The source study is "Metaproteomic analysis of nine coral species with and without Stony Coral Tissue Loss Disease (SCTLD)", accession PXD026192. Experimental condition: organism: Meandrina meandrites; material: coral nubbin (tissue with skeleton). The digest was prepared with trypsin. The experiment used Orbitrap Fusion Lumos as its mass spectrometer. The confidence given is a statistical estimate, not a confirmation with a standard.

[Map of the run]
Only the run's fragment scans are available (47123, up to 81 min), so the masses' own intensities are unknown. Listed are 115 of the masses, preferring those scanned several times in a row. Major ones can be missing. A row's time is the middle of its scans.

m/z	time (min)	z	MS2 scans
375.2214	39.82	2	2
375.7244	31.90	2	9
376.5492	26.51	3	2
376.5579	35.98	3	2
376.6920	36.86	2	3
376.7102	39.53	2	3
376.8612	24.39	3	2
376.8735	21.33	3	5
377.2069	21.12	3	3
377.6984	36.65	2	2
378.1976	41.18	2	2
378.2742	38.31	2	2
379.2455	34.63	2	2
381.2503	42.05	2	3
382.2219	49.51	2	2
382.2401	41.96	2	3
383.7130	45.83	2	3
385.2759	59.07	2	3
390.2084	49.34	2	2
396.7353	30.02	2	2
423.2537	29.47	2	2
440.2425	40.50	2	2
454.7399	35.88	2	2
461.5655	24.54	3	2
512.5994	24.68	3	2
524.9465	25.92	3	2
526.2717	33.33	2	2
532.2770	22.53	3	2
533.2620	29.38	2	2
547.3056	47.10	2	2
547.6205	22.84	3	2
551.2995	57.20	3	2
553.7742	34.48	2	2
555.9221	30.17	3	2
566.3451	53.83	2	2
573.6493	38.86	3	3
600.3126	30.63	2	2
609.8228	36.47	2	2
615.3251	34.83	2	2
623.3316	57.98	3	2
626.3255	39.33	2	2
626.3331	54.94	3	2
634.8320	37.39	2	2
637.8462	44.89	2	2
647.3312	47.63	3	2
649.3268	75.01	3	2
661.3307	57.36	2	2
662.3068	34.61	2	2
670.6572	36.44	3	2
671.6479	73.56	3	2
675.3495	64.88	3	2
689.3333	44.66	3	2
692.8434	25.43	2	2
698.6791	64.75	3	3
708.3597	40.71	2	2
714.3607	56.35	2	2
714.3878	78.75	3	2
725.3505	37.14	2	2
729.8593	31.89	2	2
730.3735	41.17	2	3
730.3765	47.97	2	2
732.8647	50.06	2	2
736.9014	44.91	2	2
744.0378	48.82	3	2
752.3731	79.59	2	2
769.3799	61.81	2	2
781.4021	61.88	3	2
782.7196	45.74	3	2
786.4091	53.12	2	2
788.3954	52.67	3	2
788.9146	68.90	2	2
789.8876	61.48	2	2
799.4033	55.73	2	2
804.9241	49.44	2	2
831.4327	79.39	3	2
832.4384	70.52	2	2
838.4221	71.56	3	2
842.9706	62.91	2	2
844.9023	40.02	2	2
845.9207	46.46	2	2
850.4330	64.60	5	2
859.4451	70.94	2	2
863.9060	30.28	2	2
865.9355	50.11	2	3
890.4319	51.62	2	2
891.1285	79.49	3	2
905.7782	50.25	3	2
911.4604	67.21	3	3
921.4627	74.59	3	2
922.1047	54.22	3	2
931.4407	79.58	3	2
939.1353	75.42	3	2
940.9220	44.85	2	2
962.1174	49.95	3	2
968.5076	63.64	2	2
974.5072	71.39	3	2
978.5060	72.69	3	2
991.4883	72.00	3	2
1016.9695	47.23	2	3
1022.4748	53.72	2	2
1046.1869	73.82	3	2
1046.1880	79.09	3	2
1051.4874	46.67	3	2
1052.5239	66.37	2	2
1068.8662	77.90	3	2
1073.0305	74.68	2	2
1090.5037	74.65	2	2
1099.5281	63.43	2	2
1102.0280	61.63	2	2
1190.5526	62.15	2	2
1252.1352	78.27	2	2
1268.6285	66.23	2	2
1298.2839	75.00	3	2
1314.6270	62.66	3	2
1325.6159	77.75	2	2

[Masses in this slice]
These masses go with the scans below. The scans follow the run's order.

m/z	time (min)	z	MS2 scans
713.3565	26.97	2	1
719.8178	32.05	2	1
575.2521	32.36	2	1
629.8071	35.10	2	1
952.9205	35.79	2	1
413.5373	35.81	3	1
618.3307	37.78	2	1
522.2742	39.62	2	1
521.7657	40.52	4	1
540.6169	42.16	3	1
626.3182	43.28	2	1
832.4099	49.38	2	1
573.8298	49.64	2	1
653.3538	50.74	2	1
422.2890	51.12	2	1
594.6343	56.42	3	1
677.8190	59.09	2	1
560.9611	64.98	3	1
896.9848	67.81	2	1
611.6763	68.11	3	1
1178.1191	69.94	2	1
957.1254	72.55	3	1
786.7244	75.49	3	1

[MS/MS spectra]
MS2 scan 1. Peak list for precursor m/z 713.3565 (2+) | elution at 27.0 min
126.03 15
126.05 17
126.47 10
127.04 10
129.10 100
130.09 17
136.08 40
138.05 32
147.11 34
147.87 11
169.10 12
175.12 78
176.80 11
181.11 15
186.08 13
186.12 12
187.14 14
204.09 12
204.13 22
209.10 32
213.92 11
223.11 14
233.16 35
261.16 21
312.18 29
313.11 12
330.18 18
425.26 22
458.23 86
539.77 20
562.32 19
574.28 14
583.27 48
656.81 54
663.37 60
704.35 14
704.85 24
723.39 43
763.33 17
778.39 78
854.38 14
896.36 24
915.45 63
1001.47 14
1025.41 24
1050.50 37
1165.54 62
Assignment: LFSYHDTHLHR
Est. probability: 0.99
Also possible: -
Labelled peaks: 136.08 is immonium Y; 175.12 is y1; 233.16 is a2; 261.16 is b2; 312.18 is y2; 330.18 is b3-H2O; 425.26 is y3; 458.23 is y7^2+; 539.77 is y8^2+; 562.32 is y4; 574.28 is y9-H2O^2+; 583.27 is y9^2+; 656.81 is y10^2+; 663.37 is y5; 704.35 is p-H2O^2+; 704.85 is p-NH3^2+; 763.33 is b6; 778.39 is y6; 915.45 is y7; 1165.54 is y9

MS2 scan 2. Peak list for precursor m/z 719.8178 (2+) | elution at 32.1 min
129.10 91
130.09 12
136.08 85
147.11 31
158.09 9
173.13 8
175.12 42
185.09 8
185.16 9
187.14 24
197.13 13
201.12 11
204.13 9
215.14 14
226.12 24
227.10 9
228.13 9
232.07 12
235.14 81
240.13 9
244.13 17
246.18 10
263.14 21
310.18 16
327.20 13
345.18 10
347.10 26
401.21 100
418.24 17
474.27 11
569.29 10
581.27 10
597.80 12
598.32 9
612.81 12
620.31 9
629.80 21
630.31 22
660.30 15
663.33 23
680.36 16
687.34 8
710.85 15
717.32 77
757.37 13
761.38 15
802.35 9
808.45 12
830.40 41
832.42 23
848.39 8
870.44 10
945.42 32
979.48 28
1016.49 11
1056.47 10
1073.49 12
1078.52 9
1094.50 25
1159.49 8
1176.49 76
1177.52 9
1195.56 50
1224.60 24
Assignment: YVCQDIGGSDPER
Est. probability: 0.99
Also possible: -
Labelled peaks: 136.08 is immonium Y; 158.09 is y1-NH3; 175.12 is y1; 227.10 is internal-PE; 228.13 is internal-IGG; 232.07 is internal-CQ; 235.14 is a2; 263.14 is b2; 347.10 is internal-CQD; 401.21 is y3; 660.30 is y6; 717.32 is y7; 830.40 is y8; 945.42 is y9; 1056.47 is y10-NH3; 1073.49 is y10; 1176.49 is y11

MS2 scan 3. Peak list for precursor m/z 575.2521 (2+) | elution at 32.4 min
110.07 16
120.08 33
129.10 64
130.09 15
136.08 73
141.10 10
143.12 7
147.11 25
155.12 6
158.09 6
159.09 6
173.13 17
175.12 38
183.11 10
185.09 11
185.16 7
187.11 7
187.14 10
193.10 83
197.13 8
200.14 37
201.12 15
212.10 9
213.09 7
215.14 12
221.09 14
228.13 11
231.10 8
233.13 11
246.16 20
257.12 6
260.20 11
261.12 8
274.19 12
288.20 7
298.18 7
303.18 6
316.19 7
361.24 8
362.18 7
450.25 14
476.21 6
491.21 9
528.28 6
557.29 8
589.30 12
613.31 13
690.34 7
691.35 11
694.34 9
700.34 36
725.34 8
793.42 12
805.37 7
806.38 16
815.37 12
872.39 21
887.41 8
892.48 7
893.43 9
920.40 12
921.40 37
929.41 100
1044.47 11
Assignment: GYGGDSYFQR
Est. probability: 0.99
Also possible: -
Labelled peaks: 120.08 is immonium F; 136.08 is immonium Y; 158.09 is y1-NH3; 175.12 is y1; 193.10 is a2; 221.09 is b2; 303.18 is y2; 450.25 is y3; 613.31 is y4; 700.34 is y5; 815.37 is y6; 872.39 is y7; 929.41 is y8

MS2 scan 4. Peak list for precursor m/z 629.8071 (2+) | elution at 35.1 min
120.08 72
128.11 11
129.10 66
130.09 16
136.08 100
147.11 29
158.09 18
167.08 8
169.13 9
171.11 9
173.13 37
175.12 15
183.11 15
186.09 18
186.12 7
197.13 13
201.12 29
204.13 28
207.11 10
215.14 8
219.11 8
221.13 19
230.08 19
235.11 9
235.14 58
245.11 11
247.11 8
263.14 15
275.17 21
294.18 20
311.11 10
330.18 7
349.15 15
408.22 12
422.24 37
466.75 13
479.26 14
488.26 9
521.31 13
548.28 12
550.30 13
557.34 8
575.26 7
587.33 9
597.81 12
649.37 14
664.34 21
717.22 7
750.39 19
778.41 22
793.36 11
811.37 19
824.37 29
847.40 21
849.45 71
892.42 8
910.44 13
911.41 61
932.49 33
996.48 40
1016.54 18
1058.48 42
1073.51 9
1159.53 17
Assignment: FDM[+15.9949]VYVGHFK
Est. probability: 0.90
Also possible: -
Labelled peaks: 120.08 is immonium F; 129.10 is y1-H2O; 130.09 is y1-NH3; 136.08 is immonium Y; 147.11 is y1; 235.11 is a2; 294.18 is y2; 488.26 is y4; 587.33 is y5; 750.39 is y6; 849.45 is y7; 996.48 is y8

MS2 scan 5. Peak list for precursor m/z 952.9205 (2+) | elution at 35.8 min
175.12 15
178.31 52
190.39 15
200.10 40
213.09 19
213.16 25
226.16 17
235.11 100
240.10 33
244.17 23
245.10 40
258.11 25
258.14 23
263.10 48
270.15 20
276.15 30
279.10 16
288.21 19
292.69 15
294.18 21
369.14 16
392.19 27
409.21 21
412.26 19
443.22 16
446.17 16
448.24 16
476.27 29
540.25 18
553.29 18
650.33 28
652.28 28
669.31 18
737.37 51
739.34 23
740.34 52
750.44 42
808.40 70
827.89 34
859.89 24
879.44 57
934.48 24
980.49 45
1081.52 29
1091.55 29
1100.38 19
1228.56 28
Assignment: DFEQEM[+15.9949]AMVASSSSLEK
Est. probability: 0.65
Also possible: DFEQEMAM[+15.9949]VASSSSLEK (confidence 0.25)
Same sequence; the site is what is uncertain.
Labelled peaks, assuming the first: 235.11 is a2; 258.14 is y2-H2O; 263.10 is b2; 276.15 is y2; 476.27 is y4; 650.33 is y6; 737.37 is y7; 808.40 is y8

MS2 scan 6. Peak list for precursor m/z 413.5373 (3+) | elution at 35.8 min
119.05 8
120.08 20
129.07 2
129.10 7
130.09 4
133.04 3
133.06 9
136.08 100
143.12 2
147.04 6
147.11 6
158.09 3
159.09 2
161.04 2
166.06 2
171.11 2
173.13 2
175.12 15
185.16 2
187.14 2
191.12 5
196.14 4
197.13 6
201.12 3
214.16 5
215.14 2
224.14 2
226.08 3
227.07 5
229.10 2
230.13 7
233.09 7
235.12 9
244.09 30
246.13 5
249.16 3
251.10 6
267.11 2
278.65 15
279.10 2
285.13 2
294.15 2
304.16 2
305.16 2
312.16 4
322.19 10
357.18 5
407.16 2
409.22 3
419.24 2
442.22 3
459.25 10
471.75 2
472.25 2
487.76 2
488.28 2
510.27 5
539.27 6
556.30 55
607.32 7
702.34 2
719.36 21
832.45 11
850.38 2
Assignment: YDQLYPHFR
Est. probability: 0.99
Also possible: -
Labelled peaks: 120.08 is immonium F; 136.08 is immonium Y; 158.09 is y1-NH3; 175.12 is y1; 230.13 is y3^2+; 235.12 is internal-PH; 244.09 is internal-DQ; 251.10 is a2; 278.65 is y4^2+; 279.10 is b2; 285.13 is internal-HF; 305.16 is y2-NH3; 322.19 is y2; 357.18 is internal-DQL; 407.16 is b3; 442.22 is y3-NH3; 459.25 is y3; 472.25 is y7-NH3^2+; 539.27 is y4-NH3; 556.30 is y4; 702.34 is y5-NH3; 719.36 is y5; 832.45 is y6

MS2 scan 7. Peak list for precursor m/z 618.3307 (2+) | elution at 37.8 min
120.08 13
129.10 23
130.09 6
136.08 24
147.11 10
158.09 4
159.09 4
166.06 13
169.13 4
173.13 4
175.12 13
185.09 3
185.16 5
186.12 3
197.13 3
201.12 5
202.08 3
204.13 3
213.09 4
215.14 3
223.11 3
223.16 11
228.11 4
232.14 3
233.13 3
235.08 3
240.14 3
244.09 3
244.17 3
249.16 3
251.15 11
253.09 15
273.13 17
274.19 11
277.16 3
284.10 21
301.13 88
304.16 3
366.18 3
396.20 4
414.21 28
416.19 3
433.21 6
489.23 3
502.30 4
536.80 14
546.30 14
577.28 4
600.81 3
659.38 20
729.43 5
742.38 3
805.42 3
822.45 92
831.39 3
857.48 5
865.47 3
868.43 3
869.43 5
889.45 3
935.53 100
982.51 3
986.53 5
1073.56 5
Assignment: YHIYLLNSGR
Est. probability: 0.99
Also possible: -
Labelled peaks: 136.08 is immonium Y; 158.09 is y1-NH3; 175.12 is y1; 202.08 is internal-NS; 223.16 is internal-HI-CO; 232.14 is y2; 249.16 is internal-IY-CO; 251.15 is internal-HI; 273.13 is a2; 277.16 is internal-IY; 301.13 is b2; 396.20 is b3-H2O; 414.21 is b3; 416.19 is y4-NH3; 433.21 is y4; 536.80 is y9^2+; 546.30 is y5; 577.28 is b4; 659.38 is y6; 805.42 is y7-NH3; 822.45 is y7; 935.53 is y8

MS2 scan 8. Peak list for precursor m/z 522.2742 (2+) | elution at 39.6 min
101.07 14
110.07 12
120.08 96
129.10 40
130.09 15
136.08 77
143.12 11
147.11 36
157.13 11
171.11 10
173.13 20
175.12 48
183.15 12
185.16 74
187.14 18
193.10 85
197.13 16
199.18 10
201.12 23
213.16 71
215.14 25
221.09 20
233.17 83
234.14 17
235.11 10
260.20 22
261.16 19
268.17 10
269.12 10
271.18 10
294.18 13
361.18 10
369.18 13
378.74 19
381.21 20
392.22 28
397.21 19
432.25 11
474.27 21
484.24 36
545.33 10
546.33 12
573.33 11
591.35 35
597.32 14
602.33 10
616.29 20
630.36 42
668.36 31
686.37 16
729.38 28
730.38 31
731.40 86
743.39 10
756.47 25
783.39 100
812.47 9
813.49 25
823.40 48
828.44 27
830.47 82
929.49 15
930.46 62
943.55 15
Assignment: IFDAISYSK
Est. probability: 0.99
Also possible: -
Labelled peaks: 120.08 is immonium F; 129.10 is y1-H2O; 130.09 is y1-NH3; 136.08 is immonium Y; 147.11 is y1; 233.17 is a2; 234.14 is y2; 261.16 is b2; 397.21 is y3; 484.24 is y4; 597.32 is y5; 668.36 is y6; 783.39 is y7; 930.46 is y8

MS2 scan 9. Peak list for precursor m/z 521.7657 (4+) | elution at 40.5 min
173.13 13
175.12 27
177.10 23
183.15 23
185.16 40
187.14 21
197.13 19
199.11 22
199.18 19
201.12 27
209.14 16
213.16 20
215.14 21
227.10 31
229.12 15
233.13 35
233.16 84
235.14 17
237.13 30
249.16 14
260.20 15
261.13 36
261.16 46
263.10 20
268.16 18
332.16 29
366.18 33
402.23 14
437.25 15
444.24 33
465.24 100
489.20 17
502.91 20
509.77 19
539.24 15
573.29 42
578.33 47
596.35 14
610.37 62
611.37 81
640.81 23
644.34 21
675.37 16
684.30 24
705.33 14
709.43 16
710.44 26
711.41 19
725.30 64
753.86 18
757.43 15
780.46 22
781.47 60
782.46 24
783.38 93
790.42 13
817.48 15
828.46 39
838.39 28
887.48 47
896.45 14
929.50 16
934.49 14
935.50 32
Assignment: HVEVIPEFDMPGHGHAAIK
Est. probability: 0.99
Also possible: -
Labelled peaks: 209.14 is a2; 237.13 is b2; 260.20 is y2; 366.18 is b3; 437.25 is a4; 444.24 is y9^2+; 465.24 is b4; 489.20 is internal-PEFD; 502.91 is y14^3+; 509.77 is y10^2+; 578.33 is b5; 596.35 is y6; 640.81 is y12^2+; 705.33 is y13^2+; 753.86 is y14^2+; 887.48 is y9

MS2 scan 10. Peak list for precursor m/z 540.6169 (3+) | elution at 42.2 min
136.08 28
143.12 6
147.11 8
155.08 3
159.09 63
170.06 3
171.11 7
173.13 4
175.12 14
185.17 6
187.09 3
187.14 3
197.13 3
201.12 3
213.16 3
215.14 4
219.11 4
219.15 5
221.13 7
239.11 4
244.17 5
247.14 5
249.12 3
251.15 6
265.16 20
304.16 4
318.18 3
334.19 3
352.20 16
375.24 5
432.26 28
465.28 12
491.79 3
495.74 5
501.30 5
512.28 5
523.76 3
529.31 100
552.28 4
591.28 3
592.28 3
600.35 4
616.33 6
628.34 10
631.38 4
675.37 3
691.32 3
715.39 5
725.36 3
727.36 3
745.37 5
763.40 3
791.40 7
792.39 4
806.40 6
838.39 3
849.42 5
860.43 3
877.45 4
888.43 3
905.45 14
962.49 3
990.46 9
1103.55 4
Assignment: LTHLYYNWPGTVR
Est. probability: 0.99
Also possible: -
Labelled peaks: 136.08 is immonium Y; 155.08 is internal-PG; 159.09 is immonium W; 173.13 is internal-TV-CO; 175.12 is y1; 187.14 is a2; 197.13 is b2-H2O; 201.12 is internal-TV; 215.14 is b2; 239.11 is internal-TH; 251.15 is internal-HL; 265.16 is y5^2+; 334.19 is b3-H2O; 352.20 is b3; 375.24 is y3; 432.26 is y4; 465.28 is b4; 512.28 is y5-NH3; 529.31 is y5; 600.35 is a5; 628.34 is b5; 715.39 is y6; 791.40 is b6; 877.45 is a7; 888.43 is b7-NH3; 905.45 is b7

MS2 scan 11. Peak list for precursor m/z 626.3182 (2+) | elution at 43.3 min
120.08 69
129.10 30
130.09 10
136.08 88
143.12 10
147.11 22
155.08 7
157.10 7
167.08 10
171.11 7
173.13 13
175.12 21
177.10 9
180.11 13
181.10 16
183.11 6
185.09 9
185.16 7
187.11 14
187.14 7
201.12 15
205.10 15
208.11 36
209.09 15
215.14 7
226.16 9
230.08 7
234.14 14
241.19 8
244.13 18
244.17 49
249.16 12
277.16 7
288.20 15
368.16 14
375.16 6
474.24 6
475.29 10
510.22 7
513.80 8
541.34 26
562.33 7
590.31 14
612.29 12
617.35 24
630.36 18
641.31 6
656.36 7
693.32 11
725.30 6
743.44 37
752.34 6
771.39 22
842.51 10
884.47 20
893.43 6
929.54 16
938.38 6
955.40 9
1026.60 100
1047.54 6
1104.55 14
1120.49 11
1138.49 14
Assignment: FGYLDDPTVPK
Est. probability: 0.99
Also possible: -
Labelled peaks: 120.08 is immonium F; 129.10 is y1-H2O; 130.09 is y1-NH3; 136.08 is immonium Y; 147.11 is y1; 177.10 is a2; 205.10 is b2; 226.16 is y2-H2O; 244.17 is y2; 368.16 is b3; 541.34 is y5; 656.36 is y6; 771.39 is y7; 884.47 is y8; 1047.54 is y9; 1104.55 is y10

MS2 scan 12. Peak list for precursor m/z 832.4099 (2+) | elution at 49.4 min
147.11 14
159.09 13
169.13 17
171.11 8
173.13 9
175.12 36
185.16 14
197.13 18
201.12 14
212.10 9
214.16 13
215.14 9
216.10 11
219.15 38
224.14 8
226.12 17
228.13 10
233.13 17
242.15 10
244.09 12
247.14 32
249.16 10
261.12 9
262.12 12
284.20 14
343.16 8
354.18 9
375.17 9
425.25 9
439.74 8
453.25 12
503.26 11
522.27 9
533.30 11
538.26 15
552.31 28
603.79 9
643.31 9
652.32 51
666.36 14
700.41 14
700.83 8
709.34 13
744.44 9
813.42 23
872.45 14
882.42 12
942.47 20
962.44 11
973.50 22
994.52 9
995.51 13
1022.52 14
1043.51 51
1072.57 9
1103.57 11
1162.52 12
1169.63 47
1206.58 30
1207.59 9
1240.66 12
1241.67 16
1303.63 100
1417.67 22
Assignment: VFNPYTEFKEFSR
Est. probability: 0.99
Also possible: -
Labelled peaks: 175.12 is y1; 212.10 is internal-NP; 219.15 is a2; 233.13 is internal-PY-CO; 247.14 is b2; 261.12 is internal-PY; 262.12 is internal-FN; 375.17 is internal-NPY; 538.26 is y4; 603.79 is y9^2+; 643.31 is y10-H2O^2+; 652.32 is y10^2+; 666.36 is y5; 700.83 is y11-NH3^2+; 709.34 is y11^2+; 813.42 is y6; 942.47 is y7; 1043.51 is y8; 1206.58 is y9; 1303.63 is y10; 1417.67 is y11

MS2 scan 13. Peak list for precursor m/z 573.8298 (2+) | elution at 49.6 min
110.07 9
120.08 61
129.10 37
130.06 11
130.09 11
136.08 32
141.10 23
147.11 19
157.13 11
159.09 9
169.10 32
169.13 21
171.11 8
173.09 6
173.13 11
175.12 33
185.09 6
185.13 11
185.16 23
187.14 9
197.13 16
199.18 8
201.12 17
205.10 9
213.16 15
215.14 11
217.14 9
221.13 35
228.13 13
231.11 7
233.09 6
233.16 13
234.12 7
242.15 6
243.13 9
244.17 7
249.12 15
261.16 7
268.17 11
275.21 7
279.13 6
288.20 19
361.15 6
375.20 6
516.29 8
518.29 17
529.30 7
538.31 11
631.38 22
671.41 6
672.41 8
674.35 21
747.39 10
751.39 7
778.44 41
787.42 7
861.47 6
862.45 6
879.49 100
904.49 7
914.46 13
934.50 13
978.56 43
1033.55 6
Assignment: APVTFLTELR
Est. probability: 0.99
Also possible: -
Labelled peaks: 120.08 is immonium F; 141.10 is a2; 169.10 is b2; 169.13 is internal-PV-CO; 173.13 is internal-VT-CO; 175.12 is y1; 187.14 is internal-LT-CO; 197.13 is internal-PV; 201.12 is internal-VT; 215.14 is internal-LT; 221.13 is internal-TF-CO; 231.11 is internal-TF-H2O; 233.16 is internal-FL-CO; 243.13 is internal-EL; 249.12 is internal-TF; 261.16 is internal-FL; 268.17 is b3; 288.20 is y2; 518.29 is y4; 529.30 is y9-H2O^2+; 538.31 is y9^2+; 631.38 is y5; 778.44 is y6; 879.49 is y7; 978.56 is y8

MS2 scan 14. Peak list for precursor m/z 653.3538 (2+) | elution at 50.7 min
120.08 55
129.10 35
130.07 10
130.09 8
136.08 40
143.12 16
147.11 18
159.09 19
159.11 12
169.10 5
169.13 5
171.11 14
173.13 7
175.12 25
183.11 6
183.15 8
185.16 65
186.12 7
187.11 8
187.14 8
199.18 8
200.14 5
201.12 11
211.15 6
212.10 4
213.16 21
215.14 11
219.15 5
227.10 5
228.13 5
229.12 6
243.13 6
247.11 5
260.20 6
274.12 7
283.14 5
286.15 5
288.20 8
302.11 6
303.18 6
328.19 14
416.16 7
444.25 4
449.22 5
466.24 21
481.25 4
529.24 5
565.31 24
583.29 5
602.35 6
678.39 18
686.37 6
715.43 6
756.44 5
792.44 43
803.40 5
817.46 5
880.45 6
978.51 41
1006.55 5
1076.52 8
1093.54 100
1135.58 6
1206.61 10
Assignment: VIDWNLVYQR
Est. probability: 0.99
Also possible: -
Labelled peaks: 136.08 is immonium Y; 159.09 is immonium W; 175.12 is y1; 185.16 is a2; 200.14 is internal-NL-CO; 201.12 is internal-ID-CO; 213.16 is b2; 228.13 is internal-NL; 229.12 is internal-ID; 274.12 is internal-DW-CO; 286.15 is y2-NH3; 302.11 is internal-DW; 303.18 is y2; 328.19 is b3; 416.16 is internal-DWN; 449.22 is y3-NH3; 466.24 is y3; 481.25 is y7-NH3^2+; 529.24 is internal-IDWN; 565.31 is y4; 678.39 is y5; 792.44 is y6; 978.51 is y7; 1076.52 is y8-NH3; 1093.54 is y8

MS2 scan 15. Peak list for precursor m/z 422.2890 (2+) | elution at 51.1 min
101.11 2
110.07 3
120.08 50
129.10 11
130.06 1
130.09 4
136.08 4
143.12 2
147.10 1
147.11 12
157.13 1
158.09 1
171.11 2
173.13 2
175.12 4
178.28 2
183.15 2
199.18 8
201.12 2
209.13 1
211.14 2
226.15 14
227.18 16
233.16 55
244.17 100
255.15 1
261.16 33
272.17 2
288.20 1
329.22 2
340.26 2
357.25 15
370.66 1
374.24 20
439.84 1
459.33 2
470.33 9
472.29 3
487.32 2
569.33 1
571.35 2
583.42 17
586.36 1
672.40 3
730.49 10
Assignment: LFILLPK
Est. probability: 0.50
Also possible: LFIIIPK (confidence 0.50)
Leucine and isoleucine cannot be told apart here.
Labelled peaks, assuming the first: 101.11 is immonium K; 120.08 is immonium F; 129.10 is y1-H2O; 130.09 is y1-NH3; 147.11 is y1; 183.15 is internal-LP-CO; 199.18 is internal-IL-CO; 211.14 is internal-LP; 226.15 is y2-H2O; 227.18 is internal-IL; 233.16 is a2; 244.17 is y2; 261.16 is b2; 340.26 is internal-ILL; 357.25 is y3; 374.24 is b3; 459.33 is a4; 470.33 is y4; 487.32 is b4; 583.42 is y5; 730.49 is y6

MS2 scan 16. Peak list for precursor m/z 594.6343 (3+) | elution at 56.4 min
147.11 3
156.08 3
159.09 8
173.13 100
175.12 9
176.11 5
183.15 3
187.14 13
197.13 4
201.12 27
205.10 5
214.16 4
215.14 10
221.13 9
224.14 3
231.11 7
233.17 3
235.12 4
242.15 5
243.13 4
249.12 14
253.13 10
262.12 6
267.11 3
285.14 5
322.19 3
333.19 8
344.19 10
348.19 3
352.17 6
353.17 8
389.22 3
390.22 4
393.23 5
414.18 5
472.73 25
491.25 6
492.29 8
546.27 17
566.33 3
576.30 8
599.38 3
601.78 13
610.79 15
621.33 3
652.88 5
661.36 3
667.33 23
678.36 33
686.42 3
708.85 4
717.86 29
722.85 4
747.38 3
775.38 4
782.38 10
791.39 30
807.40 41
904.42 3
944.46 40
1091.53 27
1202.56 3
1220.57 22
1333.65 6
Assignment: SLFTIEFHEGEVAFR
Est. probability: 0.99
Also possible: -
Labelled peaks: 173.13 is a2; 175.12 is y1; 187.14 is internal-TI-CO; 197.13 is internal-TI-H2O; 201.12 is b2; 215.14 is internal-TI; 221.13 is internal-FT-CO; 231.11 is internal-FT-H2O; 243.13 is internal-IE; 249.12 is internal-FT; 267.11 is internal-HE; 285.14 is internal-FH; 322.19 is y2; 348.19 is b3; 393.23 is y3; 414.18 is internal-EFH; 472.73 is y8^2+; 491.25 is internal-FTIE; 492.29 is y4; 546.27 is y9^2+; 601.78 is y10-H2O^2+; 610.79 is y10^2+; 621.33 is y5; 667.33 is y11^2+; 678.36 is y6; 708.85 is y12-H2O^2+; 717.86 is y12^2+; 782.38 is y13-H2O^2+; 791.39 is y13^2+; 807.40 is y7; 944.46 is y8; 1091.53 is y9; 1202.56 is y10-H2O; 1220.57 is y10; 1333.65 is y11

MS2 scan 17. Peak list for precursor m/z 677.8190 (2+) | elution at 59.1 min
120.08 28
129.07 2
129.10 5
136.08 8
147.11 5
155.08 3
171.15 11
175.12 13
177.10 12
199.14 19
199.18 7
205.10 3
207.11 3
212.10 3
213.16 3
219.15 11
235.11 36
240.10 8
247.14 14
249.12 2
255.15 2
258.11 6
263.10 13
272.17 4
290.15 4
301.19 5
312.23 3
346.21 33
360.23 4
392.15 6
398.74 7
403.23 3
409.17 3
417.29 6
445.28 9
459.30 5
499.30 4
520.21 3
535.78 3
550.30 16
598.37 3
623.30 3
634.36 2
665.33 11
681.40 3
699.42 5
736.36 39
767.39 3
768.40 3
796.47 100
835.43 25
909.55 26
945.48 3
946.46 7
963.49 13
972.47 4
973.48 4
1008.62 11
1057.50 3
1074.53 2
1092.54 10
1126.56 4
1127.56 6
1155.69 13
Assignment: DFEQVADFIDR
Est. probability: 0.99
Also possible: -
Labelled peaks: 120.08 is immonium F; 175.12 is y1; 235.11 is a2; 263.10 is b2; 290.15 is y2; 392.15 is b3; 403.23 is y3; 520.21 is b4; 550.30 is y4; 665.33 is y5; 736.36 is y6; 835.43 is y7; 945.48 is y8-H2O; 946.46 is y8-NH3; 963.49 is y8; 1074.53 is y9-H2O; 1092.54 is y9
Likely co-fragmented peptide: VVFVLPTVLNPR, 2+, precursor 677.42. Ions: 199.14 is b2; 272.17 is y2; 346.21 is b3; 445.28 is b4; 499.30 is y4; 598.37 is y5; 699.42 is y6; 796.47 is y7; 909.55 is y8; 1008.62 is y9; 1155.69 is y10

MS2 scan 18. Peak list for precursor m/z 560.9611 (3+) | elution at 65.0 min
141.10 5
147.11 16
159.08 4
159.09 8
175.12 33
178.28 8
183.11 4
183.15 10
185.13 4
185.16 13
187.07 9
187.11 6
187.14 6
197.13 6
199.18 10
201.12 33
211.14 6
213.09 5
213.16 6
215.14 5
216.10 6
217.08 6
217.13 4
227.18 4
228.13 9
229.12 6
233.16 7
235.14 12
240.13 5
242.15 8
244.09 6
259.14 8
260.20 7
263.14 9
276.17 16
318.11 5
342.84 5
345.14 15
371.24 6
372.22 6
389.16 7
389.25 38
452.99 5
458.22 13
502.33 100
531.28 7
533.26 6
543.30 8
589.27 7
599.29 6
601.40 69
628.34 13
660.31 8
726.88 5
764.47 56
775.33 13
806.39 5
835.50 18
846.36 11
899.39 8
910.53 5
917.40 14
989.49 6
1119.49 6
Assignment: no peptide assigned

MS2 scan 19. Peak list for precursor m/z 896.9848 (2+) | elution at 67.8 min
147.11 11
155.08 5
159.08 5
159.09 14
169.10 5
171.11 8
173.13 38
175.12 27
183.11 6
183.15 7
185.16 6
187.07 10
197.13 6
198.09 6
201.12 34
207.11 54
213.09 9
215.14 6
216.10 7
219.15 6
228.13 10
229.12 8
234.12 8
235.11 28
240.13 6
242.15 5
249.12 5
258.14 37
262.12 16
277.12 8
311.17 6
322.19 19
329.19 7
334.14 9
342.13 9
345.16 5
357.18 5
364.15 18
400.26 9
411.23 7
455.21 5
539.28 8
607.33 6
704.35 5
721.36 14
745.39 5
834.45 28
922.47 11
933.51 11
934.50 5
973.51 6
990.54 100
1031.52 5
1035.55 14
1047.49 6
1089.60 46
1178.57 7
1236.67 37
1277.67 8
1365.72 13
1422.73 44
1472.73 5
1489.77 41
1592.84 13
Assignment: TVGLGEFVGVLNGVEFR
Est. probability: 0.99
Also possible: -
Labelled peaks: 159.08 is internal-GE-CO; 171.11 is internal-GL; 173.13 is a2; 175.12 is y1; 183.11 is b2-H2O; 187.07 is internal-GE; 201.12 is b2; 228.13 is internal-LN; 229.12 is internal-VE; 240.13 is b3-H2O; 249.12 is internal-EF-CO; 258.14 is b3; 277.12 is internal-EF; 322.19 is y2; 334.14 is internal-GEF; 357.18 is internal-GLGE; 539.28 is b6-H2O; 721.36 is y6; 834.45 is y7; 933.51 is y8; 973.51 is y9-NH3; 990.54 is y9; 1089.60 is y10; 1236.67 is y11; 1365.72 is y12; 1422.73 is y13; 1592.84 is y15

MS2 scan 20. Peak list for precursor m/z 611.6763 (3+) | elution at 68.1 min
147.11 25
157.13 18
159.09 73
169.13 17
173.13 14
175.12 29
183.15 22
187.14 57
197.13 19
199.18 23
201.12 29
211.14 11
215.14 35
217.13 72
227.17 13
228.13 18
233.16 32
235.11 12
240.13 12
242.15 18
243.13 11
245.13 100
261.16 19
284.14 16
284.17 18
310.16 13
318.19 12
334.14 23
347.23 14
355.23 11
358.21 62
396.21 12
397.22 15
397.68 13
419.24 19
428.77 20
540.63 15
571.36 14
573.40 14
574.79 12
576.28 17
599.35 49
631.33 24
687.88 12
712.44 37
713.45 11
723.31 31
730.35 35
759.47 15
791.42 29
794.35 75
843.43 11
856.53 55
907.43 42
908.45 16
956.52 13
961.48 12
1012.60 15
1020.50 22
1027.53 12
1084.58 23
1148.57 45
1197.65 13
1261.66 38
Assignment: LTPFILGALLAM[+15.9949]YEHK
Est. probability: 0.90
Also possible: -
Labelled peaks: 147.11 is y1; 187.14 is a2; 197.13 is b2-H2O; 215.14 is b2; 242.15 is internal-LGA; 284.17 is y2; 355.23 is internal-ILGA; 358.21 is internal-PFI; 397.68 is y6^2+; 574.79 is y10^2+; 576.28 is y4; 599.35 is internal-PFILGA; 631.33 is y11^2+; 723.31 is y5; 730.35 is y6-CH4SO; 794.35 is y6; 843.43 is y7-CH4SO; 907.43 is y7; 956.52 is y8-CH4SO; 1084.58 is y10-CH4SO; 1148.57 is y10; 1261.66 is y11

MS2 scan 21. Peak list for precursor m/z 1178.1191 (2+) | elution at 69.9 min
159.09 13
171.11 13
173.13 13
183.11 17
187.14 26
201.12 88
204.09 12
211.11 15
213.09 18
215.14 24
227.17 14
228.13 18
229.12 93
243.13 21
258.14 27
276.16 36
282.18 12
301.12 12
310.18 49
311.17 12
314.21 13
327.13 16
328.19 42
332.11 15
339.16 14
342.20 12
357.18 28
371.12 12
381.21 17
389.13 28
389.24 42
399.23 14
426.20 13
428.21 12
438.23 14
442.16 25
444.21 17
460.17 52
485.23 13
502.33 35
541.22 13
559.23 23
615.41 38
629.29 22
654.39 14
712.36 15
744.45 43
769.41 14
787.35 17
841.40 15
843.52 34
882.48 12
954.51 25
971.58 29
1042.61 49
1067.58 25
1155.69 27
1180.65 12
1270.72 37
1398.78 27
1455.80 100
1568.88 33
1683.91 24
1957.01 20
Assignment: EVVAGSQ[+0.9840]DIGQDLAQVELLIEK
Est. probability: 0.95
Also possible: -
Labelled peaks: 171.11 is internal-VA; 201.12 is a2; 211.11 is b2-H2O; 215.14 is internal-EL-CO; 227.17 is internal-LL; 228.13 is internal-QV; 229.12 is b2; 243.13 is internal-EL; 258.14 is y2-H2O; 276.16 is y2; 301.12 is internal-GQD; 310.18 is b3-H2O; 328.19 is b3; 332.11 is internal-SQ[+0.9840]D; 342.20 is internal-VEL; 357.18 is internal-QDL; 381.21 is b4-H2O; 389.13 is internal-GSQ[+0.9840]D; 389.24 is y3; 399.23 is b4; 438.23 is b5-H2O; 502.33 is y4; 615.41 is y5; 744.45 is y6; 787.35 is b8; 843.52 is y7; 971.58 is y8; 1042.61 is y9; 1155.69 is y10; 1270.72 is y11; 1398.78 is y12; 1455.80 is y13; 1568.88 is y14; 1683.91 is y15; 1957.01 is y18

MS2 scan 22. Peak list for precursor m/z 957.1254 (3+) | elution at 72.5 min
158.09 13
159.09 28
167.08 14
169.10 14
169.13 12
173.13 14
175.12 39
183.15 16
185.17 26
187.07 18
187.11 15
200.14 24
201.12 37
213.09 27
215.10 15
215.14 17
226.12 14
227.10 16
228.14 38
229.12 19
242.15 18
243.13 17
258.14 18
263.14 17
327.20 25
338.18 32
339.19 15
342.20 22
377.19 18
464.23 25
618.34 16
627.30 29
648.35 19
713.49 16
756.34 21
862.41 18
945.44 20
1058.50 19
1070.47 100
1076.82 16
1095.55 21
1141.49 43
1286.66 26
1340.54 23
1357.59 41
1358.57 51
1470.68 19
Assignment: QVVIDGETCLLDILDTAGQEEYSAMR
Est. probability: 0.90
Also possible: -
Labelled peaks: 158.09 is y1-NH3; 175.12 is y1; 187.07 is internal-GE; 200.14 is a2; 201.12 is internal-ID-CO; 228.14 is b2; 229.12 is internal-ID; 327.20 is b3; 342.20 is internal-LLD; 377.19 is y3; 464.23 is y4; 627.30 is y5; 756.34 is y6; 945.44 is b9; 1058.50 is b10; 1070.47 is y9; 1141.49 is y10; 1286.66 is b12; 1340.54 is y12-NH3; 1357.59 is y12; 1470.68 is y13

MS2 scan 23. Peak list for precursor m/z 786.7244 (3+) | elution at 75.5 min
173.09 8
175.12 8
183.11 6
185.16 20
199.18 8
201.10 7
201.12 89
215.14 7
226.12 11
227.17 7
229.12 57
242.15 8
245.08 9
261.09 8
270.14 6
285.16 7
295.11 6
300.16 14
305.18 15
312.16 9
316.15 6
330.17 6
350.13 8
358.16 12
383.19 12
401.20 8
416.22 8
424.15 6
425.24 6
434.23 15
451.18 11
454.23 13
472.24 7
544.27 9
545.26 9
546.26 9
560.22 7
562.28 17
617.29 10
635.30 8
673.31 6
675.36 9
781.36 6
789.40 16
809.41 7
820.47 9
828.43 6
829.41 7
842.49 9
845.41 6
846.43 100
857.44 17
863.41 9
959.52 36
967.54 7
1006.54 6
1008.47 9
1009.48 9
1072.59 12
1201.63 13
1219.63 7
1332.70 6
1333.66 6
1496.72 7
Assignment: DLATAYDIYMELIGNLQEGTK
Est. probability: 0.99
Also possible: -
Labelled peaks: 173.09 is internal-AT; 199.18 is internal-LI-CO; 201.12 is a2; 227.17 is internal-LI; 229.12 is b2; 242.15 is internal-LQ; 261.09 is internal-ME; 285.16 is internal-IGN; 295.11 is internal-YM; 300.16 is b3; 305.18 is y3; 350.13 is internal-AYD; 383.19 is b4-H2O; 401.20 is b4; 416.22 is y4-H2O; 424.15 is internal-YME; 434.23 is y4; 451.18 is internal-TAYD; 454.23 is b5-H2O; 472.24 is b5; 544.27 is y5-H2O; 545.26 is y5-NH3; 562.28 is y5; 617.29 is b6-H2O; 635.30 is b6; 675.36 is y6; 789.40 is y7; 828.43 is y8-H2O; 829.41 is y8-NH3; 845.41 is b8-H2O; 846.43 is y8; 863.41 is b8; 959.52 is y9; 1008.47 is b9-H2O; 1009.48 is b9-H2O isotope; 1072.59 is y10; 1201.63 is y11; 1332.70 is y12

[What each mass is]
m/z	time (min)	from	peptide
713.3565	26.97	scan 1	LFSYHDTHLHR
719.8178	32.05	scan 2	YVCQDIGGSDPER
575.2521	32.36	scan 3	GYGGDSYFQR
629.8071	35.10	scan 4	FDM[+15.9949]VYVGHFK
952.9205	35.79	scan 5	DFEQEM[+15.9949]AMVASSSSLEK (site uncertain)
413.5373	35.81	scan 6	YDQLYPHFR
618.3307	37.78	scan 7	YHIYLLNSGR
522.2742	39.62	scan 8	IFDAISYSK
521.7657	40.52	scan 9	HVEVIPEFDMPGHGHAAIK
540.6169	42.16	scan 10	LTHLYYNWPGTVR
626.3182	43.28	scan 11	FGYLDDPTVPK
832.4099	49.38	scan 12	VFNPYTEFKEFSR
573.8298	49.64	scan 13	APVTFLTELR
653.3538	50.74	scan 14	VIDWNLVYQR
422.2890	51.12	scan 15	LFILLPK (I or L uncertain)
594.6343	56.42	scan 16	SLFTIEFHEGEVAFR
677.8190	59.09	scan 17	DFEQVADFIDR
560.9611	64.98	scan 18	no label
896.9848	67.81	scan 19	TVGLGEFVGVLNGVEFR
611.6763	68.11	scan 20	LTPFILGALLAM[+15.9949]YEHK
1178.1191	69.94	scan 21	EVVAGSQ[+0.9840]DIGQDLAQVELLIEK
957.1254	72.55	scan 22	QVVIDGETCLLDILDTAGQEEYSAMR
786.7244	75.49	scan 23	DLATAYDIYMELIGNLQEGTK